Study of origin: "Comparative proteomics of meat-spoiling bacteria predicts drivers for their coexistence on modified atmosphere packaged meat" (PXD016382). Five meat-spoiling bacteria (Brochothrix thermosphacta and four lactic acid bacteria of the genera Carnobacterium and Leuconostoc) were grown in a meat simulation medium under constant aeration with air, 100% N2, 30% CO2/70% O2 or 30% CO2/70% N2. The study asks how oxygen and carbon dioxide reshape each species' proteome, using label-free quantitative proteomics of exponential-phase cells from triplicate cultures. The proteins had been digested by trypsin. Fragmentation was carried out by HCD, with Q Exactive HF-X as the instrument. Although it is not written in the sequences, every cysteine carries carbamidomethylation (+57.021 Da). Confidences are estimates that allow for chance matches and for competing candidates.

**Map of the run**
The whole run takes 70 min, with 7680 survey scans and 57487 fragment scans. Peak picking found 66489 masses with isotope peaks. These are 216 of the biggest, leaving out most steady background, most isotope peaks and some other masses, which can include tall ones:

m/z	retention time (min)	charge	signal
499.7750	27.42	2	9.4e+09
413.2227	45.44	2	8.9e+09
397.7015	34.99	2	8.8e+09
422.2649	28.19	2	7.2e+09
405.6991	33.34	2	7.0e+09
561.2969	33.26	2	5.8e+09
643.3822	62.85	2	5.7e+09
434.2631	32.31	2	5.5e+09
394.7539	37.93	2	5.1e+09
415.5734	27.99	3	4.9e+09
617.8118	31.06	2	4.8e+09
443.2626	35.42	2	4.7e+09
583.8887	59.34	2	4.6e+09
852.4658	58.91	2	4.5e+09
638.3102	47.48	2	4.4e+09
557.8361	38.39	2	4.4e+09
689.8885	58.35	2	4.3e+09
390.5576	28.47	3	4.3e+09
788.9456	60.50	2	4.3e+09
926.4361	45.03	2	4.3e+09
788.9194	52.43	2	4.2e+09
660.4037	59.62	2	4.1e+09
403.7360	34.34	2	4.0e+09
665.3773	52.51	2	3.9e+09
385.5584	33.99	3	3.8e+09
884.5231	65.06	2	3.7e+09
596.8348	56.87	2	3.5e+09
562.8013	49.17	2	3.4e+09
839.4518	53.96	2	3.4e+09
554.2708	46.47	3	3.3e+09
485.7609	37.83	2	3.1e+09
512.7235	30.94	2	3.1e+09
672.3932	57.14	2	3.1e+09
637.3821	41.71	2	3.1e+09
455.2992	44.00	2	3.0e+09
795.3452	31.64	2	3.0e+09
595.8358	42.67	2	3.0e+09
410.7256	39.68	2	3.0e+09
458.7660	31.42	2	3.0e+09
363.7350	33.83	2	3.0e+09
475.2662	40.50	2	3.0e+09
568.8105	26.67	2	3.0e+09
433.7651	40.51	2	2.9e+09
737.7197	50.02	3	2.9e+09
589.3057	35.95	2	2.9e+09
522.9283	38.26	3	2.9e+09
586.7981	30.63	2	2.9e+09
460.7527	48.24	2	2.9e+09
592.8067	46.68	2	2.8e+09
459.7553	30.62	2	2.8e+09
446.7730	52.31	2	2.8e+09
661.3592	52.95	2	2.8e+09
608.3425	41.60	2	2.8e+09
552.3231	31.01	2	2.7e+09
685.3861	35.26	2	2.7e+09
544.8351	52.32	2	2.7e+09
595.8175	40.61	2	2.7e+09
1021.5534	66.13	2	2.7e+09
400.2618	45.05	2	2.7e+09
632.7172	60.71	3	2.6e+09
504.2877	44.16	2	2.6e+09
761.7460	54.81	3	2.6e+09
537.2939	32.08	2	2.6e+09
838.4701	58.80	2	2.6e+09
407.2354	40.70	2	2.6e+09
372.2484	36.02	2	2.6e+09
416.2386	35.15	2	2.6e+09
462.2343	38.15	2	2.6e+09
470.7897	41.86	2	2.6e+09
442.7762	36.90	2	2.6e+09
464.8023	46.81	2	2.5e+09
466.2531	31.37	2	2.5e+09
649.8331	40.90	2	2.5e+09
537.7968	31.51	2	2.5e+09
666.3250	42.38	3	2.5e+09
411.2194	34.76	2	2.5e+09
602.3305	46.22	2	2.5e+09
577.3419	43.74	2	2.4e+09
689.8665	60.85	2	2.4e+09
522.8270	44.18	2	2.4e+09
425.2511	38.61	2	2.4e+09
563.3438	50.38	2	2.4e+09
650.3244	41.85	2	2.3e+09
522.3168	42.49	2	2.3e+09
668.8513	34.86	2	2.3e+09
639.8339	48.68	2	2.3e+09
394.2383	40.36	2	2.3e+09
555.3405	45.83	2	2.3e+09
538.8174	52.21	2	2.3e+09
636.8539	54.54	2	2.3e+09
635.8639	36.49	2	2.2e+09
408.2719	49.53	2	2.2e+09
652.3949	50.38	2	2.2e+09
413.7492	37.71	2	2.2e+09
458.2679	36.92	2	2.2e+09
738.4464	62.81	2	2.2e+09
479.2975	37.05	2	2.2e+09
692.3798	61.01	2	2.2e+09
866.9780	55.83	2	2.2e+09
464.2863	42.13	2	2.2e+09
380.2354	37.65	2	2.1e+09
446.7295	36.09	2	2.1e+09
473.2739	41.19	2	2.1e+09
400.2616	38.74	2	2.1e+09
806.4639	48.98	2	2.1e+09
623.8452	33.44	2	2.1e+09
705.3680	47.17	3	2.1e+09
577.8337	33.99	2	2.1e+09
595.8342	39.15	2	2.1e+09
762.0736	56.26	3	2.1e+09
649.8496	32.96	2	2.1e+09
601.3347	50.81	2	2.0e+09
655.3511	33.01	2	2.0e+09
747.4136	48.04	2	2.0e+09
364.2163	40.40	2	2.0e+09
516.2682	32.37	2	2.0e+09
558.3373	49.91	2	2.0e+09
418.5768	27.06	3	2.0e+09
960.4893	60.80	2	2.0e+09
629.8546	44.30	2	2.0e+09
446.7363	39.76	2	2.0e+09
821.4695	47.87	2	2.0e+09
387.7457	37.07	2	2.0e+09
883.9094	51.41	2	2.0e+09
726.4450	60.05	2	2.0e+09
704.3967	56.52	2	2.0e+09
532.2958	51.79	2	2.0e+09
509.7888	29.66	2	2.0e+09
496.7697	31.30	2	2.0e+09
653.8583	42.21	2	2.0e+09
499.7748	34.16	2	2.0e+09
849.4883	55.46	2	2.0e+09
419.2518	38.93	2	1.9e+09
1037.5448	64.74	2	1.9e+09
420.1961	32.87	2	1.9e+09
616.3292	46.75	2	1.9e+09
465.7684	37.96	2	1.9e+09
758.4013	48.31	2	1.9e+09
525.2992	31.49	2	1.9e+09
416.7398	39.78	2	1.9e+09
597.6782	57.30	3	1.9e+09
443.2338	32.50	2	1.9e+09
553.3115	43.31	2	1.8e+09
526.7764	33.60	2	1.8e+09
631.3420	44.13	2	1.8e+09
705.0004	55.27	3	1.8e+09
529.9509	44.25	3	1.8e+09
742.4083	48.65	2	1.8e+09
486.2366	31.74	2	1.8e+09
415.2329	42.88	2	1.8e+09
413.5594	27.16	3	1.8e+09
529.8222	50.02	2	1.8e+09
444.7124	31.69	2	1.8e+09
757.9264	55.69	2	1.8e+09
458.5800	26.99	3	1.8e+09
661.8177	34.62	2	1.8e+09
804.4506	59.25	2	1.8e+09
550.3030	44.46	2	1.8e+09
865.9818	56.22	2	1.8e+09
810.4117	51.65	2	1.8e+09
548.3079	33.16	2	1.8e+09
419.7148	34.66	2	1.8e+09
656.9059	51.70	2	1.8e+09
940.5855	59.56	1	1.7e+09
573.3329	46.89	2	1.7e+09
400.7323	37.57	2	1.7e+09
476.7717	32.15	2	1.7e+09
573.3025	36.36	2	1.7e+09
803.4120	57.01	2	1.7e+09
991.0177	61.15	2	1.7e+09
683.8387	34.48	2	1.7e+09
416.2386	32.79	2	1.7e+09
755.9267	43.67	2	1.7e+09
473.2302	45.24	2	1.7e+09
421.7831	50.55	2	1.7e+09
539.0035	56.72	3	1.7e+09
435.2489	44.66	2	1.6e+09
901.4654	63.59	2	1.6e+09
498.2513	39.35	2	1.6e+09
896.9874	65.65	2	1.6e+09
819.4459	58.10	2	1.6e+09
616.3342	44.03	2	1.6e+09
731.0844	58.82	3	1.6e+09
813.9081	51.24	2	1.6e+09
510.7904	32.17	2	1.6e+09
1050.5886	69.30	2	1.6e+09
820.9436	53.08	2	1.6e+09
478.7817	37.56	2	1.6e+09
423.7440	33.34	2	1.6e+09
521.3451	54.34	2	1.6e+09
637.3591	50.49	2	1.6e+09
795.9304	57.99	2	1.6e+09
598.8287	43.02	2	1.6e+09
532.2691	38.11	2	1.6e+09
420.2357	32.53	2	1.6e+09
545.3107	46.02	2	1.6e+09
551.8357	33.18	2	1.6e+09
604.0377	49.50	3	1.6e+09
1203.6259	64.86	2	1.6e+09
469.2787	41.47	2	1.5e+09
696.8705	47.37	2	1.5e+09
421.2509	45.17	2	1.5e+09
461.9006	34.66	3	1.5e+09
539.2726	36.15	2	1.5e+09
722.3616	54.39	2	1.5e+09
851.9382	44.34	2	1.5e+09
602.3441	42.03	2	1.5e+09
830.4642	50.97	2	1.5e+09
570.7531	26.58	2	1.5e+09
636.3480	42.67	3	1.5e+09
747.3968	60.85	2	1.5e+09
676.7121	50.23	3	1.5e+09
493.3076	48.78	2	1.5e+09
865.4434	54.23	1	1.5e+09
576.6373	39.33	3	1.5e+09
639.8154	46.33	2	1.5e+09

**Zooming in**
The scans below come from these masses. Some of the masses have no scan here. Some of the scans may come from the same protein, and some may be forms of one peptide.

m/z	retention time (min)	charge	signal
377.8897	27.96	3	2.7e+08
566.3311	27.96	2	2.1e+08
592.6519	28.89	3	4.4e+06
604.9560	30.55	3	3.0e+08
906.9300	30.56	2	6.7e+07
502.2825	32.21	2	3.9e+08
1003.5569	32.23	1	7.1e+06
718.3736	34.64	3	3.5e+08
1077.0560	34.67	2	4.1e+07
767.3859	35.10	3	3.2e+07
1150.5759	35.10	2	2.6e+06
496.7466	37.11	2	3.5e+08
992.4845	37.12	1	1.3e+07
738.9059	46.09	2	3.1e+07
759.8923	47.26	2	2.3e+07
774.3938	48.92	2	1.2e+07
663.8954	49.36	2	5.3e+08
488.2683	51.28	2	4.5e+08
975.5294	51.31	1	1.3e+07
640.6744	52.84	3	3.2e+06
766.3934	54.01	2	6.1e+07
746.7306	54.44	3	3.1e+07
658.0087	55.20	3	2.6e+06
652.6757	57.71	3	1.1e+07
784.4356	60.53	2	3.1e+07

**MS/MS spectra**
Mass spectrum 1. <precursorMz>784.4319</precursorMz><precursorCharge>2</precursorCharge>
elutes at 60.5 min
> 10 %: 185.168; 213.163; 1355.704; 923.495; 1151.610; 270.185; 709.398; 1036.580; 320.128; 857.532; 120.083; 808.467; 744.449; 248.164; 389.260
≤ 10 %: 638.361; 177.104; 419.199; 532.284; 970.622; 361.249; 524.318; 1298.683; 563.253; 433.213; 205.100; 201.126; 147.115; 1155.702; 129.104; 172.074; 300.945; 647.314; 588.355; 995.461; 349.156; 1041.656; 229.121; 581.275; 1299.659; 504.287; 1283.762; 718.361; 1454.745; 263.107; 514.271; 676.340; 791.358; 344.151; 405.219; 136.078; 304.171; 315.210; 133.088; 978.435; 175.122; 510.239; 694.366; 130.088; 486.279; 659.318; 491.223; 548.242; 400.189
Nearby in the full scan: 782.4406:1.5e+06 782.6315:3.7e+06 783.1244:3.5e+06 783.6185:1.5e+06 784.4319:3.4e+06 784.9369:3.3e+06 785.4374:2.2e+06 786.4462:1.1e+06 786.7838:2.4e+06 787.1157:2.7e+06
Fragment annotation: 147.115 [y1 +K], 248.164 [y2 +T], 361.249 [y3 +I], 524.318 [y4 +Y], 638.361 [y5 +N], 709.398 [y6 +A], 808.467 [y7 +V], 923.495 [y8 +D], 1036.580 [y9 +I], 1151.610 [y10 +D], 1298.683 [y11 +F], 1355.704 [y12 +G], 213.163 [b2 +IV], 270.185 [b3 +G], 532.284 [b5 +FD], 129.104 [y1-H2O], 130.088 [y1-NH3], 514.271 [b5-H2O], 185.168 [a2], 504.287 [a5], 177.104 [internal GF-CO], 201.126 [internal DI-CO], 205.100 [internal GF], 229.121 [internal DI], 263.107 [internal FD], 304.171 [internal VGF], 320.128 [internal GFD], 344.151 [internal DID], 349.156 [internal ANY], 400.189 [internal DVAN], 419.199 [internal VGFD], 433.213 [internal GFDI], 491.223 [internal FDID], 120.083 [F immonium], 136.078 [Y immonium]
Best match: IVGFDIDVANYITK
How sure: high
From: ABC transporter substrate-binding protein (CNY62_03430, A0A291KJL6)
Apparently also in the isolation window: GNLGANAILGVSIAAAR (2+), giving 172.074 [b2], 175.122 [y1], 588.355 [y6], 744.449 [y8], 857.532 [y9], 970.622 [y10], 1041.656 [y11], 1155.702 [y12], 1283.762 [y14]

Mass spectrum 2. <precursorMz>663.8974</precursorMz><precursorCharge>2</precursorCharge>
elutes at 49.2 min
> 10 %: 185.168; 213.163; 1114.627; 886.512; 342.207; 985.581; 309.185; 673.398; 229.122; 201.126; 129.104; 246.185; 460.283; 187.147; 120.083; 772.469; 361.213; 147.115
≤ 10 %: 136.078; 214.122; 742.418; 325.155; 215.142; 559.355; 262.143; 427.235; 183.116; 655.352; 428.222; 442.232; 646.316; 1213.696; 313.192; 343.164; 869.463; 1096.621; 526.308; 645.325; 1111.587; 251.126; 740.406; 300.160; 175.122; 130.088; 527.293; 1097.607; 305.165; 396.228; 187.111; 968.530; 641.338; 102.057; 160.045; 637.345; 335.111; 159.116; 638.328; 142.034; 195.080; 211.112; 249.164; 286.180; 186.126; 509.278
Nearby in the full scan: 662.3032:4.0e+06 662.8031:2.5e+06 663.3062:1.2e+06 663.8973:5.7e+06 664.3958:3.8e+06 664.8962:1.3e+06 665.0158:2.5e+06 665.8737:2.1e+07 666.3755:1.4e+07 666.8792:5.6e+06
Fragment annotation: 147.115 [y1 +K], 246.185 [y2 +V], 361.213 [y3 +D], 460.283 [y4 +V], 559.355 [y5 +V], 673.398 [y6 +N], 772.469 [y7 +V], 886.512 [y8 +N], 985.581 [y9 +V], 1114.627 [y10 +E], 1213.696 [y11 +V], 213.163 [b2 +IV], 342.207 [b3 +E], 129.104 [y1-H2O], 130.088 [y1-NH3], 1096.621 [y10-H2O], 1097.607 [y10-NH3], 185.168 [a2], 186.126 [internal VN-CO], 201.126 [internal VE-CO], 211.112 [internal VE-H2O], 214.122 [internal VN], 229.122 [internal VE], 313.192 [internal VNV], 325.155 [internal EVN-H2O], 343.164 [internal EVN], 427.235 [internal VNVN], 428.222 [internal NVVD], 102.057 [E immonium]
Best match: IVEVNVNVVDVK
How sure: high
From: Alkaline shock protein 23 (CNY62_12520, A0A1D2LB21)

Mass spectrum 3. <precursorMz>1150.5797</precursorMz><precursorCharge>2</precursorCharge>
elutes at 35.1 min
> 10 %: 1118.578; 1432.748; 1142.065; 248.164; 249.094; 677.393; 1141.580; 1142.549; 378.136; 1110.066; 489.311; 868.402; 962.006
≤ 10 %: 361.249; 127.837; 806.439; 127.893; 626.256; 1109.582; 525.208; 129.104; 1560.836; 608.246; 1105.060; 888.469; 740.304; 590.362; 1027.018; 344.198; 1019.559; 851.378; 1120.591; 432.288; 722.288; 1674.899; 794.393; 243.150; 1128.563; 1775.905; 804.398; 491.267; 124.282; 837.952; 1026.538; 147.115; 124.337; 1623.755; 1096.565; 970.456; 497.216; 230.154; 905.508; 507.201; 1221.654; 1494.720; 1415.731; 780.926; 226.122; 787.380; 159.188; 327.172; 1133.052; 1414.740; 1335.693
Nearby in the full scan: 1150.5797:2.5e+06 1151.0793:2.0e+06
Fragment annotation: 147.115 [y1 +K], 248.164 [y2 +T], 361.249 [y3 +I], 432.288 [y4 +A], 489.311 [y5 +G], 590.362 [y6 +T], 677.393 [y7 +S], 806.439 [y8 +E], 905.508 [y9 +V], 1019.559 [y10 +N], 1120.591 [y11 +T], 1221.654 [y12 +T], 1335.693 [y13 +N], 1432.748 [y14 +P], 1560.836 [y15 +K], 780.926 [y15++], 1674.899 [y16 +N], 837.952 [y16++], 888.469 [y17++ +T], 962.006 [y18++ +F], 1026.538 [y19++ +E], 249.094 [b2 +M[+15.9949]T], 378.136 [b3 +E], 525.208 [b4 +F], 626.256 [b5 +T], 740.304 [b6 +N], 868.402 [b7 +K], 1494.720 [b13], 1623.755 [b14 +E], 970.456 [b18++], 129.104 [y1-H2O], 230.154 [y2-H2O], 1414.740 [y14-H2O], 1415.731 [y14-NH3], 507.201 [b4-H2O], 608.246 [b5-H2O], 722.288 [b6-H2O], 804.398 [b7-CH4SO], 851.378 [b7-NH3], 497.216 [a4], 1118.578 [precursor-CH4SO++], 1141.580 [precursor-H2O++], 1142.065 [precursor-NH3++], 243.150 [internal NK], 344.198 [internal TNK], 491.267 [internal FTNK]
Best match: M[+15.9949]TEFTNKPNTTNVESTGAITK
How sure: high
From: Alkaline shock protein 23 (CNY62_12520, A0A1D2LB21)

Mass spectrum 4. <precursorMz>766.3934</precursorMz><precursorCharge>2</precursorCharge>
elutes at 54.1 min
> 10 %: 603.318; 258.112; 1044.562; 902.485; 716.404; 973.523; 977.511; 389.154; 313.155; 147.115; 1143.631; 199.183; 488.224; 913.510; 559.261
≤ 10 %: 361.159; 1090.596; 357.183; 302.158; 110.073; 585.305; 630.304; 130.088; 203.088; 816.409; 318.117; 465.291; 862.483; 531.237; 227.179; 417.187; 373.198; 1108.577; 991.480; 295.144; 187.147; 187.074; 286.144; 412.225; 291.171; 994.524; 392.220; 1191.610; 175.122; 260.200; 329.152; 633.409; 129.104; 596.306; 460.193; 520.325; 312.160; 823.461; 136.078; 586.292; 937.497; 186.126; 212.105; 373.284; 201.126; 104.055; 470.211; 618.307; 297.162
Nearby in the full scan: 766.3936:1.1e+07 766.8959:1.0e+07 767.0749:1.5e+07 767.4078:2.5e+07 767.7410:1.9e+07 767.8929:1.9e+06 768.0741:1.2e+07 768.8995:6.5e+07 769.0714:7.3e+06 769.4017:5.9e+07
Fragment annotation: 147.115 [y1 +K], 291.171 [y3 +SG], 392.220 [y4 +T], 603.318 [y6 +PN], 716.404 [y7 +L], 902.485 [y8 +W], 973.523 [y9 +A], 1044.562 [y10 +A], 1143.631 [y11 +V], 187.074 [b2 +AD], 258.112 [b3 +A], 389.154 [b4 +M], 488.224 [b5 +V], 559.261 [b6 +A], 630.304 [b7 +A], 129.104 [y1-H2O], 130.088 [y1-NH3], 186.126 [y2-H2O], 585.305 [y6-H2O], 586.292 [y6-NH3], 470.211 [b5-H2O], 361.159 [a4], 203.088 [internal AM], 212.105 [internal PN], 295.144 [internal PNT-H2O], 302.158 [internal AMV], 313.155 [internal PNT], 318.117 [internal DAM], 373.198 [internal AMVA], 417.187 [internal DAMV], 104.055 [M immonium]
Best match: ADAMVAAWLPNTSGK
How sure: high
From: Glycine/betaine ABC transporter (opuAC, A0A1D2K3G7)
Apparently also in the isolation window: IITHPNFNGNTLDNDIM[+15.9949]LIK (3+), giving 227.179 [b2], 260.200 [y2], 373.284 [y3], 465.291 [b4], 520.325 [y4], 633.409 [y5], 823.461 [b7], 862.483 [y7], 937.497 [b8], 977.511 [y8], 994.524 [b9], 1090.596 [y9]

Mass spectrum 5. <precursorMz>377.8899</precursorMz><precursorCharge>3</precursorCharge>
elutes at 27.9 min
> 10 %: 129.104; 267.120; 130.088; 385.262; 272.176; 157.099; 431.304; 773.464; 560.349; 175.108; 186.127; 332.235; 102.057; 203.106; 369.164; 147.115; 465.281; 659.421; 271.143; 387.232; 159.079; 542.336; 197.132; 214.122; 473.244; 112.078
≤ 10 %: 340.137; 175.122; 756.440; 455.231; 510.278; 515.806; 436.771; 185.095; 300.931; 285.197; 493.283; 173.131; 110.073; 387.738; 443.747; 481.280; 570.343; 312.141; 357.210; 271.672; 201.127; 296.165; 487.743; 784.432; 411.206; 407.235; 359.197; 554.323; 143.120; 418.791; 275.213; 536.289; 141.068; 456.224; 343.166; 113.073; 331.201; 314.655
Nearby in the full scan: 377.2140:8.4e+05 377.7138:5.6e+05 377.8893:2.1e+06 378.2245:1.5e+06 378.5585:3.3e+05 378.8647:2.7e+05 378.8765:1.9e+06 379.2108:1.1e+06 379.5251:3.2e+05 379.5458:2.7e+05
Fragment annotation: 147.115 [y1 +K], 275.213 [y2 +K], 332.235 [y3 +G], 431.304 [y4 +V], 560.349 [y5 +E], 659.421 [y6 +V], 773.464 [y7 +N], 387.232 [y7++], 436.771 [y8++ +V], 465.281 [y9++ +G], 515.806 [y10++ +T], 203.106 [b2 +TT], 359.197 [b4 +GV], 473.244 [b5 +N], 129.104 [y1-H2O], 130.088 [y1-NH3], 542.336 [y5-H2O], 271.672 [y5-H2O++], 756.440 [y7-NH3], 185.095 [b2-H2O], 455.231 [b5-H2O], 175.108 [a2], 331.201 [a4], 271.143 [internal GVN], 285.197 [internal VGK], 343.166 [internal NVE], 102.057 [E immonium]
Best match: TTGVNVEVGKK
How sure: high
From: Alkaline shock protein 23 (CNY62_12520, A0A1D2LB21)

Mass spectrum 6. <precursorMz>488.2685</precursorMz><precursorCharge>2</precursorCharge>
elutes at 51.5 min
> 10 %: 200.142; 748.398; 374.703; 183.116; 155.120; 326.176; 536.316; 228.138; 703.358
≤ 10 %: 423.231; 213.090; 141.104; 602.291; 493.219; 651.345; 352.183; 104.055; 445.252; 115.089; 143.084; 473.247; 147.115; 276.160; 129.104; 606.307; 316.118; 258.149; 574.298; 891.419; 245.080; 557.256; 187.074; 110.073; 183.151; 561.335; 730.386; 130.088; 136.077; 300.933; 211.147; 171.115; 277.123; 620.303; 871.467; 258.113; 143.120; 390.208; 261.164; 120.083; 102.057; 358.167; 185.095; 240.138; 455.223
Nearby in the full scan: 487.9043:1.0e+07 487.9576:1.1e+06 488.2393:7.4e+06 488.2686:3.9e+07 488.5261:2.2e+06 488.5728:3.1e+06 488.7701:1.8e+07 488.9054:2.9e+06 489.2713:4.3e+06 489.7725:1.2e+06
Fragment annotation: 147.115 [y1 +K], 276.160 [y2 +E], 423.231 [y3 +F], 536.316 [y4 +L], 651.345 [y5 +D], 326.176 [y5++], 748.398 [y6 +P], 374.703 [y6++], 228.138 [b2 +NI], 129.104 [y1-H2O], 130.088 [y1-NH3], 258.149 [y2-H2O], 730.386 [y6-H2O], 200.142 [a2], 183.151 [internal IP-CO], 185.095 [internal PD-CO], 211.147 [internal IP], 213.090 [internal PD], 261.164 [internal LF], 277.123 [internal FE], 390.208 [internal LFE], 473.247 [internal PDLF], 602.291 [internal PDLFE], 102.057 [E immonium], 120.083 [F immonium]
Best match: NIPDLFEK
How sure: high
From: Alkaline shock protein 23 (CNY62_12520, A0A1D2LB21)

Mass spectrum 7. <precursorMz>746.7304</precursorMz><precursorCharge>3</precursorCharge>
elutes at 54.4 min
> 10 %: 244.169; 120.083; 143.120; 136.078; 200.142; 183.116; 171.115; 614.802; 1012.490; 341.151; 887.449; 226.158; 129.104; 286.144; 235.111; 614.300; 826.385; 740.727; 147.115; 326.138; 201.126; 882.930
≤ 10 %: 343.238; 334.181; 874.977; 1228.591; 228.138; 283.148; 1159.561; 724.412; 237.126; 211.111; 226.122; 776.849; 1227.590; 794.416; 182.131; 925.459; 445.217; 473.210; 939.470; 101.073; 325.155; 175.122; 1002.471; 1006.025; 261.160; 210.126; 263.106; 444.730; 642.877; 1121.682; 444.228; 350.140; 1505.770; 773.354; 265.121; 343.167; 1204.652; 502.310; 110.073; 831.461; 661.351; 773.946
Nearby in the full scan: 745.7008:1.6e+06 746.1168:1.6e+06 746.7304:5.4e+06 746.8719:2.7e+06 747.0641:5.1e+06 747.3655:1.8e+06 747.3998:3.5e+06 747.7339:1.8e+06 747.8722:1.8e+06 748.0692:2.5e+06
Fragment annotation: 147.115 [y1 +K], 244.169 [y2 +P], 343.238 [y3 +V], 1121.682 [y10], 642.877 [y11++ +Y], 724.412 [y12++ +Y], 773.946 [y13++ +V], 831.461 [y14++ +D], 874.977 [y15++ +S], 1006.025 [y17++ +DF], 228.138 [b2 +QV], 343.167 [b3 +D], 129.104 [y1-H2O], 226.158 [y2-H2O], 502.310 [y9-NH3++], 210.126 [b2-H2O], 211.111 [b2-NH3], 325.155 [b3-H2O], 326.138 [b3-NH3], 473.210 [b4-NH3], 773.354 [b7-H2O], 776.849 [b13-H2O++], 826.385 [b14-H2O++], 882.930 [b15-H2O++], 939.470 [b16-H2O++], 101.073 [a1], 200.142 [a2], 740.727 [precursor-H2O+++], 235.111 [internal FS], 237.126 [internal YT-CO], 263.106 [internal DF], 265.121 [internal YT], 350.140 [internal DFS], 110.073 [H immonium], 120.083 [F immonium], 136.078 [Y immonium]
Best match: QVDFSDVYYTSHQVILVPK
How sure: high
From: ABC transporter substrate-binding protein (CNY62_03430, A0A291KJL6)
Apparently also in the isolation window: GIYFSMYELQNK (2+), giving 171.115 [b2], 261.160 [y2], 334.181 [b3], 794.416 [y6], 925.459 [y7], 1012.490 [y8], 1159.561 [y9]

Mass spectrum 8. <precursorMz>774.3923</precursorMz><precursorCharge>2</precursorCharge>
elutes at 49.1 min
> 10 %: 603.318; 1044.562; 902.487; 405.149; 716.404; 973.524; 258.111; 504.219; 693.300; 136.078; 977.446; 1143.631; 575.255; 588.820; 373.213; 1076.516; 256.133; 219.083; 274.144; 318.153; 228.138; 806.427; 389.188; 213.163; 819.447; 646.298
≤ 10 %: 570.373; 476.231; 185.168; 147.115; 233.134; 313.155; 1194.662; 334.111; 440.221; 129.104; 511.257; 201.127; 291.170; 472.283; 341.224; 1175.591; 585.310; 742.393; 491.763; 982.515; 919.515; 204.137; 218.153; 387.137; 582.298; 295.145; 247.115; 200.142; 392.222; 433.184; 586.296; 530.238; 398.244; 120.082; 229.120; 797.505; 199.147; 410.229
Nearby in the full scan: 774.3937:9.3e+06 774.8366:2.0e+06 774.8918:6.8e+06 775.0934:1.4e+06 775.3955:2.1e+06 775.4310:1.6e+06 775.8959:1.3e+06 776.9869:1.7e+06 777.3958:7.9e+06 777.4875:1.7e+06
Compared with scan 4, this peptide measures about 16.00 Da heavier. The peaks in common include that scan's y3, y4, y6, y7, y8, y9, y10 and y11. Shifted by that mass: scan 4's b4 to 405.149, b5 to 504.219, b6 to 575.255, b7 to 646.298.
Fragment annotation: 147.115 [y1 +K], 204.137 [y2 +G], 291.170 [y3 +S], 392.222 [y4 +T], 603.318 [y6 +PN], 716.404 [y7 +L], 902.487 [y8 +W], 973.524 [y9 +A], 1044.562 [y10 +A], 1143.631 [y11 +V], 258.111 [b3 +ADA], 405.149 [b4 +M[+15.9949]], 504.219 [b5 +V], 575.255 [b6 +A], 646.298 [b7 +A], 129.104 [y1-H2O], 274.144 [y3-NH3], 585.310 [y6-H2O], 586.296 [y6-NH3], 387.137 [b4-H2O], 440.221 [b5-CH4SO], 511.257 [b6-CH4SO], 582.298 [b7-CH4SO], 742.393 [precursor-CH4SO++], 219.083 [internal AM[+15.9949]], 247.115 [internal M[+15.9949]V], 295.145 [internal PNT-H2O], 313.155 [internal PNT], 318.153 [internal AM[+15.9949]V], 334.111 [internal DAM[+15.9949]], 389.188 [internal AM[+15.9949]VA], 433.184 [internal DAM[+15.9949]V]
Best match: ADAM[+15.9949]VAAWLPNTSGK
How sure: high
From: Glycine/betaine ABC transporter (opuAC, A0A1D2K3G7)
Apparently also in the isolation window: SSVVVVGTQWGDEGK (2+), giving 373.213 [b4], 472.283 [b5], 977.446 [y9], 1076.516 [y10], 1175.591 [y11]

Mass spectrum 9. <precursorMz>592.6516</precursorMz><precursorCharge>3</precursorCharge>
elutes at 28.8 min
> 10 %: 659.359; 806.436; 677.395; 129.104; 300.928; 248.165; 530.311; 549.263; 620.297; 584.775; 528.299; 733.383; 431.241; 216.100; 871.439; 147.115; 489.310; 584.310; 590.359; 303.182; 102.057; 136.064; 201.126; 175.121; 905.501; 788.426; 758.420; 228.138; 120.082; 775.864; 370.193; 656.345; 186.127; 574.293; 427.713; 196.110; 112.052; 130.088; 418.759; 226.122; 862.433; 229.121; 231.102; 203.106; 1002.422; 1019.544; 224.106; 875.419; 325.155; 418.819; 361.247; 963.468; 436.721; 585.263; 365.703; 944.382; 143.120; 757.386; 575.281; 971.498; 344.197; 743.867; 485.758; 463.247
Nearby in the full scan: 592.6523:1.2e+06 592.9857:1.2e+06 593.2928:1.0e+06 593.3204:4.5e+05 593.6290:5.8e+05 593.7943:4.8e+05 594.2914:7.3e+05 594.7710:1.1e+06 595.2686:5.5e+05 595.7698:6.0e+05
Relative to scan 3, this peptide measures about 524.21 Da lighter. The peaks in common include scan 3's y2, y3, y5, y6, y7, y8, y9 and y10. Moved by the same mass: that scan's b7 to 344.197 (b3 here).
Fragment annotation: 147.115 [y1 +K], 248.165 [y2 +T], 361.247 [y3 +I], 489.310 [y5 +GA], 590.359 [y6 +T], 677.395 [y7 +S], 806.436 [y8 +E], 905.501 [y9 +V], 1019.544 [y10 +N], 216.100 [b2 +TN], 344.197 [b3 +K], 656.345 [b6 +PNT], 757.386 [b7 +T], 871.439 [b8 +N], 485.758 [b9++ +V], 129.104 [y1-H2O], 130.088 [y1-NH3], 788.426 [y8-H2O], 370.193 [b7-H2O++], 427.713 [b8-NH3++], 201.126 [internal VE-CO], 203.106 [internal TT], 229.121 [internal VE], 102.057 [E immonium]
Best match: TNKPNTTNVESTGAITK
How sure: high
From: Alkaline shock protein 23 (CNY62_12520, A0A1D2LB21)

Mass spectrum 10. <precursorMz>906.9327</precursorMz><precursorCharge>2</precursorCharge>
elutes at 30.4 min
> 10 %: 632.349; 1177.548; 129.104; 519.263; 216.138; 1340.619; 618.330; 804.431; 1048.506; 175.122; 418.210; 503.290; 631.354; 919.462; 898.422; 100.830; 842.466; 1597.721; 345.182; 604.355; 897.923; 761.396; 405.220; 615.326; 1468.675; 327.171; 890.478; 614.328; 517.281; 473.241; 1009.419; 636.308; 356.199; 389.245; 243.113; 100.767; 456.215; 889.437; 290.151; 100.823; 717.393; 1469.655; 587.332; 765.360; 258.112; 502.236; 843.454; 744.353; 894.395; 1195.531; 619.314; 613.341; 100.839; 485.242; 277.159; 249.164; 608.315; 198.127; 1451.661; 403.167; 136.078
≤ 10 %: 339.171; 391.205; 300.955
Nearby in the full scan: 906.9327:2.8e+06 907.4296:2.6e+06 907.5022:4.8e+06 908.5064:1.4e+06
Fragment annotation: 175.122 [y1 +R], 290.151 [y2 +D], 418.210 [y3 +Q], 517.281 [y4 +V], 618.330 [y5 +T], 717.393 [y6 +V], 804.431 [y7 +S], 919.462 [y8 +D], 1048.506 [y9 +E], 1177.548 [y10 +E], 1340.619 [y11 +Y], 1468.675 [y12 +Q], 1597.721 [y13 +E], 216.138 [b2 +SK], 345.182 [b3 +E], 473.241 [b4 +Q], 636.308 [b5 +Y], 894.395 [b7 +EE], 1009.419 [b8 +D], 1195.531 [b10 +SV], 1451.661 [y12-NH3], 198.127 [b2-H2O], 327.171 [b3-H2O], 456.215 [b4-NH3], 608.315 [a5], 897.923 [precursor-H2O++], 898.422 [precursor-NH3++], 258.112 [internal EQ], 136.078 [Y immonium]
Best match: SKEQYEEDSVTVQDR
How sure: high
From: Alkaline shock protein 23 (CNY62_12520, A0A1D2LB21)

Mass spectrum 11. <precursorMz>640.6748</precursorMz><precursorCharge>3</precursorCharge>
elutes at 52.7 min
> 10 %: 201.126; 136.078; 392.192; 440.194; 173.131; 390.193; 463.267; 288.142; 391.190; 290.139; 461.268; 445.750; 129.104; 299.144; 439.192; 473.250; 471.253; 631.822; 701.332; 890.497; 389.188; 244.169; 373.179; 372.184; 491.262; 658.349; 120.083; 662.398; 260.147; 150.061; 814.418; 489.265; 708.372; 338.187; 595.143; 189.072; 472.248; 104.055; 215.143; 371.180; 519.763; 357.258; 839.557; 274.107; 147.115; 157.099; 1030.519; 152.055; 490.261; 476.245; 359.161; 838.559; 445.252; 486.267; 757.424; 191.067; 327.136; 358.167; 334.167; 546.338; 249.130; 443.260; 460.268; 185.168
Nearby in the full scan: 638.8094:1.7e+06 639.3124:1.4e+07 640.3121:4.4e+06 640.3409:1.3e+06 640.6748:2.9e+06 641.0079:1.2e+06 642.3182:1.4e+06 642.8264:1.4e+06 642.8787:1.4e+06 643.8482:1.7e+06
Fragment annotation: 147.115 [y1 +K], 244.169 [y2 +P], 662.398 [y6], 890.497 [y8 +PM], 445.750 [y8++], 472.248 [b4], 658.349 [b6 +SV], 757.424 [b7 +V], 1030.519 [b10 +TGD], 129.104 [y1-H2O], 445.252 [y4-NH3], 104.055 [M immonium], 120.083 [F immonium]
Best match: IKDDSVVTGDPMSIAFPK
How sure: fairly high
From: ABC transporter substrate-binding protein (CNY62_03430, A0A291KJL6)

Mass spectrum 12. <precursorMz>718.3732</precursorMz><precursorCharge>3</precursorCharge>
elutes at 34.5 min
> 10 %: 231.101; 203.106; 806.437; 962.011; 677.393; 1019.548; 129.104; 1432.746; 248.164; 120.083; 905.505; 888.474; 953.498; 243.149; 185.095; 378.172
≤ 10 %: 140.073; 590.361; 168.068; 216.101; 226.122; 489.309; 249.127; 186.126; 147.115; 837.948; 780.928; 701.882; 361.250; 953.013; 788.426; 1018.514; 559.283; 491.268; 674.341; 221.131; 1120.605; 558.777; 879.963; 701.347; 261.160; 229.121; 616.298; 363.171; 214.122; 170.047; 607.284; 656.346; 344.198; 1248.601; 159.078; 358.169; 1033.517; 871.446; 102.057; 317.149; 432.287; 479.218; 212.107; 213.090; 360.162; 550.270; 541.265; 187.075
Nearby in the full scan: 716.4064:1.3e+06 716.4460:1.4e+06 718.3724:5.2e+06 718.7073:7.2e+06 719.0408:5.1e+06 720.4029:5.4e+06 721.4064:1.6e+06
Relative to scan 9, this peptide measures about 377.16 Da heavier. The peaks in common include that scan's y2, y3, y5, y6, y7, y8, y9 and y10. Moved by the same mass, divided by the ion's charge: scan 9's b6 to 1033.517 (b9 here), b8 to 1248.601 (b11 here), b9++ to 674.341 (b12++ here).
Fragment annotation: 147.115 [y1 +K], 248.164 [y2 +T], 361.250 [y3 +I], 432.287 [y4 +A], 489.309 [y5 +G], 590.361 [y6 +T], 677.393 [y7 +S], 806.437 [y8 +E], 905.505 [y9 +V], 1019.548 [y10 +N], 1120.605 [y11 +T], 1432.746 [y14 +PNT], 780.928 [y15++ +K], 837.948 [y16++ +N], 888.474 [y17++ +T], 962.011 [y18++ +F], 231.101 [b2 +TE], 378.172 [b3 +F], 479.218 [b4 +T], 1033.517 [b9], 1248.601 [b11 +TN], 674.341 [b12++ +V], 129.104 [y1-H2O], 788.426 [y8-H2O], 879.963 [y17-NH3++], 953.498 [y18-NH3++], 213.090 [b2-H2O], 360.162 [b3-H2O], 558.777 [b10-H2O++], 616.298 [b11-NH3++], 203.106 [a2], 159.078 [internal TG], 186.126 [internal NV-CO], 212.107 [internal PN], 214.122 [internal NV], 216.101 [internal TN], 221.131 [internal FT-CO], 229.121 [internal VE], 243.149 [internal NK], 249.127 [internal FT], 317.149 [internal NTT], 344.198 [internal TNK], 363.171 [internal FTN], 491.268 [internal FTNK], 102.057 [E immonium], 120.083 [F immonium], 559.283 [b10-H2O++ M+1]
Best match: TEFTNKPNTTNVESTGAITK
How sure: high
From: Alkaline shock protein 23 (CNY62_12520, A0A1D2LB21)

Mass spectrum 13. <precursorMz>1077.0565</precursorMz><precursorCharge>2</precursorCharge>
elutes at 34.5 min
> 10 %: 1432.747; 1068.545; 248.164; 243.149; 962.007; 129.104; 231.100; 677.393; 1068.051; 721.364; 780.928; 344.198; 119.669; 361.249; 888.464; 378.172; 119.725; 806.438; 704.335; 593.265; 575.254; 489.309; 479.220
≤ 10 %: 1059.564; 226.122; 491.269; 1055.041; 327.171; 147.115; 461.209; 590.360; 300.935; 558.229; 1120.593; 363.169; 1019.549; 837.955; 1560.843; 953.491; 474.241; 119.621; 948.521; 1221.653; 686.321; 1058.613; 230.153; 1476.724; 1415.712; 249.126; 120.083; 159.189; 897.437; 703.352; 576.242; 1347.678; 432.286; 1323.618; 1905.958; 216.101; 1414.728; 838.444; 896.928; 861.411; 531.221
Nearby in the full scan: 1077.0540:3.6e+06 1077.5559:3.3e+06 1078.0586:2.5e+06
The same neutral mass as scan 12, in a different charge state and at about the same time. Recurring here: that scan's y8, y10, y11, y14, y15++, y16++, y17++ and y18++.
Fragment annotation: 147.115 [y1 +K], 248.164 [y2 +T], 361.249 [y3 +I], 432.286 [y4 +A], 489.309 [y5 +G], 590.360 [y6 +T], 677.393 [y7 +S], 806.438 [y8 +E], 1019.549 [y10 +NV], 1120.593 [y11 +T], 1221.653 [y12 +T], 1432.747 [y14 +PN], 1560.843 [y15 +K], 780.928 [y15++], 837.955 [y16++ +N], 888.464 [y17++ +T], 962.007 [y18++ +F], 231.100 [b2 +TE], 378.172 [b3 +F], 479.220 [b4 +T], 593.265 [b5 +N], 721.364 [b6 +K], 1347.678 [b12], 1476.724 [b13 +E], 861.411 [b16++ +STG], 896.928 [b17++ +A], 129.104 [y1-H2O], 230.153 [y2-H2O], 1414.728 [y14-H2O], 1415.712 [y14-NH3], 1905.958 [y18-NH3], 953.491 [y18-NH3++], 461.209 [b4-H2O], 575.254 [b5-H2O], 576.242 [b5-NH3], 703.352 [b6-H2O], 704.335 [b6-NH3], 1068.051 [precursor-H2O++], 1068.545 [precursor-NH3++], 216.101 [internal TN], 243.149 [internal NK], 249.126 [internal FT], 344.198 [internal TNK], 363.169 [internal FTN], 491.269 [internal FTNK], 120.083 [F immonium], 897.437 [b17++ M+1]
Best match: TEFTNKPNTTNVESTGAITK
How sure: high
From: Alkaline shock protein 23 (CNY62_12520, A0A1D2LB21)

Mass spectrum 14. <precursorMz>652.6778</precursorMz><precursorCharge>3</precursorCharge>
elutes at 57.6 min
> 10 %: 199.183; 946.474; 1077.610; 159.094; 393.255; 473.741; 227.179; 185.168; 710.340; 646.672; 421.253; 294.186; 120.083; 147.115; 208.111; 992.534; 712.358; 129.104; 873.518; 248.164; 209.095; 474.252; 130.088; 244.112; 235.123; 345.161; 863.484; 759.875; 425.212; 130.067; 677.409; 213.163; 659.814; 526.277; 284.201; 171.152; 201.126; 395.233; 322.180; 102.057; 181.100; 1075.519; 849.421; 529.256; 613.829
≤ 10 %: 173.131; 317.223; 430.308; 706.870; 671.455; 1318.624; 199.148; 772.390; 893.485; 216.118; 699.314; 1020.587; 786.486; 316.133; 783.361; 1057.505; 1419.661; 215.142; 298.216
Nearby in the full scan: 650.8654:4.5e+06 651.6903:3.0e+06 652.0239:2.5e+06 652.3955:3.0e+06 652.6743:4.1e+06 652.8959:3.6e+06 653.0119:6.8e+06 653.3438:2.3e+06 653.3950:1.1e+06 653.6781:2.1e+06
Fragment annotation: 147.115 [y1 +K], 248.164 [y2 +T], 395.233 [y3 +F], 526.277 [y4 +M], 712.358 [y5 +W], 849.421 [y6 +H], 425.212 [y6++], 946.474 [y7 +P], 473.741 [y7++], 1075.519 [y8 +E], 1318.624 [y10 +GW], 659.814 [y10++], 1419.661 [y11 +T], 710.340 [y11++], 759.875 [y12++ +V], 129.104 [y1-H2O], 130.088 [y1-NH3], 1057.505 [y8-H2O], 529.256 [y8-H2O++], 208.111 [b2-H2O], 209.095 [b2-NH3], 322.180 [b3-NH3], 421.253 [b4-NH3], 677.409 [b7-H2O], 863.484 [b8-H2O], 992.534 [b9-H2O], 613.829 [b11-H2O++], 706.870 [b12-H2O++], 772.390 [b13-H2O++], 646.672 [precursor-H2O+++], 171.152 [internal VV-CO], 173.131 [internal VT-CO], 185.168 [internal IV-CO], 199.148 [internal VV], 201.126 [internal VT], 213.163 [internal IV], 216.118 [internal GW-CO], 235.123 [internal PH], 244.112 [internal GW], 316.133 [internal WE], 345.161 [internal TGW], 699.314 [internal PHWMF], 102.057 [E immonium], 120.083 [F immonium], 159.094 [W immonium]
Best match: QPIVVTGWEPHWMFTK
How sure: high
From: Glycine/betaine ABC transporter (opuAC, A0A1D2K3G7)

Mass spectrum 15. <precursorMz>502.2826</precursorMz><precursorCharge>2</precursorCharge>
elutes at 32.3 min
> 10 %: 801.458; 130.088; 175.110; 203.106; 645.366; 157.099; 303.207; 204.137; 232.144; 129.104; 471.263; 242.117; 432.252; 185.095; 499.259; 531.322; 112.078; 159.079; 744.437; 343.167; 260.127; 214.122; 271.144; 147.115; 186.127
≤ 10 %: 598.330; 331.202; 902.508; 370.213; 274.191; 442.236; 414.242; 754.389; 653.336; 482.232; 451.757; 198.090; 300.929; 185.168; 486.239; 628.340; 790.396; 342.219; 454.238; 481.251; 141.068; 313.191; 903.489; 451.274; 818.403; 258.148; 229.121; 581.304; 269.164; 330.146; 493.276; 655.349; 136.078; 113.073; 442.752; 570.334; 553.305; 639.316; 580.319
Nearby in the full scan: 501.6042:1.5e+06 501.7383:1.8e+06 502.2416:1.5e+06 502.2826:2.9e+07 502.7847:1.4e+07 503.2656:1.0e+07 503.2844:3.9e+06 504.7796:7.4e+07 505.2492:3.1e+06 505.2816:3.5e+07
Against scan 5, this peptide measures about 128.10 Da lighter. Shared peaks include that scan's b2 and y1. Moved by the same mass: that scan's y3 to 204.137 (y2 here), y4 to 303.207 (y3 here), y5 to 432.252 (y4 here), y6 to 531.322 (y5 here), y7 to 645.366 (y6 here).
Fragment annotation: 147.115 [y1 +K], 204.137 [y2 +G], 303.207 [y3 +V], 432.252 [y4 +E], 531.322 [y5 +V], 645.366 [y6 +N], 744.437 [y7 +V], 801.458 [y8 +G], 902.508 [y9 +T], 451.757 [y9++], 203.106 [b2 +TT], 260.127 [b3 +G], 129.104 [y1-H2O], 130.088 [y1-NH3], 186.127 [y2-H2O], 414.242 [y4-H2O], 628.340 [y6-NH3], 442.752 [y9-H2O++], 185.095 [b2-H2O], 242.117 [b3-H2O], 175.110 [a2], 493.276 [precursor-H2O++], 141.068 [internal TG-H2O], 157.099 [internal GV], 159.079 [internal TG], 214.122 [internal VN], 229.121 [internal VE], 258.148 [internal TGV], 271.144 [internal GVN], 313.191 [internal VNV], 343.167 [internal NVE], 370.213 [internal GVNV], 442.236 [internal VNVE]
Best match: TTGVNVEVGK
How sure: high
From: Alkaline shock protein 23 (CNY62_12520, A0A1D2LB21)

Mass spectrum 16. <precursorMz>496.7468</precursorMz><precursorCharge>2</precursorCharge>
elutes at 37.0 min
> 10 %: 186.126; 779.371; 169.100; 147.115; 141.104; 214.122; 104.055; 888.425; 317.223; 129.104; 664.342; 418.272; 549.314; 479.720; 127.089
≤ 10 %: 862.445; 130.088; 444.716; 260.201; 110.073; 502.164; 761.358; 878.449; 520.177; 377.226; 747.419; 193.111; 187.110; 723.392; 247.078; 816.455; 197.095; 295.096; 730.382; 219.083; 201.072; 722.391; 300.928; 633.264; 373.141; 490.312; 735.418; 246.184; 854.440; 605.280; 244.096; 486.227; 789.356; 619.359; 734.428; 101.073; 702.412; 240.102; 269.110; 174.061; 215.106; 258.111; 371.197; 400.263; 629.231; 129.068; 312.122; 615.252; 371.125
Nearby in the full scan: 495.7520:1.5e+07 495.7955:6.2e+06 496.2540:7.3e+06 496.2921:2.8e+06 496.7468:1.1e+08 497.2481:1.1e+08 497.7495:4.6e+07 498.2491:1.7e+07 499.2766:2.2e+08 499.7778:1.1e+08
Fragment annotation: 147.115 [y1 +K], 260.201 [y2 +L], 317.223 [y3 +G], 418.272 [y4 +T], 549.314 [y5 +M], 664.342 [y6 +D], 779.371 [y7 +D], 878.449 [y8 +V], 214.122 [b2 +NV], 129.104 [y1-H2O], 130.088 [y1-NH3], 400.263 [y4-H2O], 761.358 [y7-H2O], 197.095 [b2-NH3], 312.122 [b3-NH3], 186.126 [a2], 187.110 [internal VD-CO], 215.106 [internal VD], 104.055 [M immonium]
Best match: NVDDMTGLK
How sure: high
From: Alkaline shock protein 23 (CNY62_12520, A0A1D2LB21)
Apparently also in the isolation window: MDQEIMVK (2+), giving 246.184 [y2], 247.078 [b2], 377.226 [y3], 490.312 [y4], 619.359 [y5], 747.419 [y6], 862.445 [y7]

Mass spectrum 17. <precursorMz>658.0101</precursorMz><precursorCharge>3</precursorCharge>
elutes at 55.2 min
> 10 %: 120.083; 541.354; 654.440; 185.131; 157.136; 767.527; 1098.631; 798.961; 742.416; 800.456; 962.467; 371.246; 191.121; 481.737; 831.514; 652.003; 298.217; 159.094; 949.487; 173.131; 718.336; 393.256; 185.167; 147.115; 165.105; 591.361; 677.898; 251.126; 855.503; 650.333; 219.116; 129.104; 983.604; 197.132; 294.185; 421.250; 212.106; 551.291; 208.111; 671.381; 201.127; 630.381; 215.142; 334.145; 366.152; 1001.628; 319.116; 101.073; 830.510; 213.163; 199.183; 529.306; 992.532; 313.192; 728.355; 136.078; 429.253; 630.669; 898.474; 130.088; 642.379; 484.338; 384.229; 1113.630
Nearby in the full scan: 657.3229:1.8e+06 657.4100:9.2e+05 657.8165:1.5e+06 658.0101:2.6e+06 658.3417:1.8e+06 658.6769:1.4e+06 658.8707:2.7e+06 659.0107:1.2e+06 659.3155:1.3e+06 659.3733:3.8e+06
Compared with scan 14, the neutral mass is about 16.00 Da heavier. Recurring here: scan 14's y1. Shifted by that mass, divided by the ion's charge: that scan's y5 to 728.355, y7 to 962.467, y7++ to 481.737, y11++ to 718.336.
Fragment annotation: 147.115 [y1 +K], 728.355 [y5], 962.467 [y7 +PH], 481.737 [y7++], 718.336 [y11++], 129.104 [y1-H2O], 130.088 [y1-NH3], 898.474 [y7-CH4SO], 208.111 [b2-H2O], 421.250 [b4-NH3], 992.532 [b9-H2O], 101.073 [a1], 652.003 [precursor-H2O+++], 120.083 [F immonium], 159.094 [W immonium]
Best match: QPIVVTGWEPHWM[+15.9949]FTK
How sure: fairly high
From: Glycine/betaine ABC transporter (opuAC, A0A1D2K3G7)

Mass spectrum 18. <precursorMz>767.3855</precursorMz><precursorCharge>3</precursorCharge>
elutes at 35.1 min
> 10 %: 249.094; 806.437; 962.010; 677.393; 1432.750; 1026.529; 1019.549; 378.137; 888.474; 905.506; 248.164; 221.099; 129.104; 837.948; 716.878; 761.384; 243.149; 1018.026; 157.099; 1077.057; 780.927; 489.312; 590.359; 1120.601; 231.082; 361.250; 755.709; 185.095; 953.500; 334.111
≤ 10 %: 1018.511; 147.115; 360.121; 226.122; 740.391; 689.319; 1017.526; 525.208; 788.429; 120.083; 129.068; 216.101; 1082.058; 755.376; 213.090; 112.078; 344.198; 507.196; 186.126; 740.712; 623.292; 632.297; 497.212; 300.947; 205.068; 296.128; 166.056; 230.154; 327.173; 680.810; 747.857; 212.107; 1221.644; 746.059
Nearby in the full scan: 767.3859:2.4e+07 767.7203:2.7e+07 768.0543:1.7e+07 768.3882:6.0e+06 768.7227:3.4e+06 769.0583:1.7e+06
Same neutral mass as scan 3, in a different charge state and at about the same time. The peaks in common include that scan's y11, y12, y14, y15++, y16++, y17++, y18++ and y19++.
Fragment annotation: 147.115 [y1 +K], 248.164 [y2 +T], 361.250 [y3 +I], 489.312 [y5 +GA], 590.359 [y6 +T], 677.393 [y7 +S], 806.437 [y8 +E], 905.506 [y9 +V], 1019.549 [y10 +N], 1120.601 [y11 +T], 1221.644 [y12 +T], 1432.750 [y14 +PN], 716.878 [y14++], 780.927 [y15++ +K], 837.948 [y16++ +N], 888.474 [y17++ +T], 962.010 [y18++ +F], 1026.529 [y19++ +E], 1077.057 [y20++ +T], 249.094 [b2 +M[+15.9949]T], 378.137 [b3 +E], 525.208 [b4 +F], 747.857 [b13++], 129.104 [y1-H2O], 230.154 [y2-H2O], 788.429 [y8-H2O], 953.500 [y18-NH3++], 1017.526 [y19-H2O++], 1018.026 [y19-NH3++], 185.095 [b2-CH4SO], 231.082 [b2-H2O], 507.196 [b4-H2O], 632.297 [b11-H2O++], 689.319 [b12-H2O++], 221.099 [a2], 497.212 [a4], 761.384 [precursor-H2O+++], 129.068 [internal GA], 212.107 [internal PN], 216.101 [internal TN], 243.149 [internal NK], 344.198 [internal TNK], 120.083 [F immonium]
Best match: M[+15.9949]TEFTNKPNTTNVESTGAITK
How sure: high
From: Alkaline shock protein 23 (CNY62_12520, A0A1D2LB21)

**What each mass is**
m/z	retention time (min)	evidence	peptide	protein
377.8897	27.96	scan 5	TTGVNVEVGKK	Alkaline shock protein 23 (A0A1D2LB21)
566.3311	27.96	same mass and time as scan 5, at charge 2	TTGVNVEVGKK	Alkaline shock protein 23 (A0A1D2LB21)
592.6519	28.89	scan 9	TNKPNTTNVESTGAITK	Alkaline shock protein 23 (A0A1D2LB21)
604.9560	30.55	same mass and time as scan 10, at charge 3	SKEQYEEDSVTVQDR	Alkaline shock protein 23 (A0A1D2LB21)
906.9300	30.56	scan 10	SKEQYEEDSVTVQDR	Alkaline shock protein 23 (A0A1D2LB21)
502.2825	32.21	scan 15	TTGVNVEVGK	Alkaline shock protein 23 (A0A1D2LB21)
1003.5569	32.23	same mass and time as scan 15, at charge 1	TTGVNVEVGK	Alkaline shock protein 23 (A0A1D2LB21)
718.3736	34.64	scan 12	TEFTNKPNTTNVESTGAITK	Alkaline shock protein 23 (A0A1D2LB21)
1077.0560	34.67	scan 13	TEFTNKPNTTNVESTGAITK	Alkaline shock protein 23 (A0A1D2LB21)
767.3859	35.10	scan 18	M[+15.9949]TEFTNKPNTTNVESTGAITK	Alkaline shock protein 23 (A0A1D2LB21)
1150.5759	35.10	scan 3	M[+15.9949]TEFTNKPNTTNVESTGAITK	Alkaline shock protein 23 (A0A1D2LB21)
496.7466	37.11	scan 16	NVDDMTGLK	Alkaline shock protein 23 (A0A1D2LB21)
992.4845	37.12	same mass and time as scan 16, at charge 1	NVDDMTGLK	Alkaline shock protein 23 (A0A1D2LB21)
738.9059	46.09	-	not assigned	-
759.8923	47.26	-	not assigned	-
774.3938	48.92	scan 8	ADAM[+15.9949]VAAWLPNTSGK	opuAC
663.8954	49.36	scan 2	IVEVNVNVVDVK	Alkaline shock protein 23 (A0A1D2LB21)
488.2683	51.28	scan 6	NIPDLFEK	Alkaline shock protein 23 (A0A1D2LB21)
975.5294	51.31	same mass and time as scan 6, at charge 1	NIPDLFEK	Alkaline shock protein 23 (A0A1D2LB21)
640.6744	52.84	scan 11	IKDDSVVTGDPMSIAFPK	ABC transporter substrate-binding protein (A0A291KJL6)
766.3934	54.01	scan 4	ADAMVAAWLPNTSGK	opuAC
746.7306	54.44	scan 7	QVDFSDVYYTSHQVILVPK	ABC transporter substrate-binding protein (A0A291KJL6)
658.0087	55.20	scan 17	QPIVVTGWEPHWM[+15.9949]FTK	opuAC
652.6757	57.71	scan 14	QPIVVTGWEPHWMFTK	opuAC
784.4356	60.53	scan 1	IVGFDIDVANYITK	ABC transporter substrate-binding protein (A0A291KJL6)

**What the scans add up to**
- Scans 1, 7 and 11: 3 peptides of ABC transporter substrate-binding protein (CNY62_03430, A0A291KJL6). These scans cover residues 60-73, 114-132 and 213-230 of its 264 residues.
- Scans 2, 3, 5, 6, 9, 10, 12, 13, 15, 16 and 18: 9 peptides of Alkaline shock protein 23 (CNY62_12520, A0A1D2LB21). These scans cover residues 1-21, 66-76, 91-98 and 106-141 of its 181 residues.
- Scans 4, 8, 14 and 17: 2 peptides of Glycine/betaine ABC transporter (opuAC, A0A1D2K3G7). These scans cover residues 89-104 and 242-256 of its 297 residues.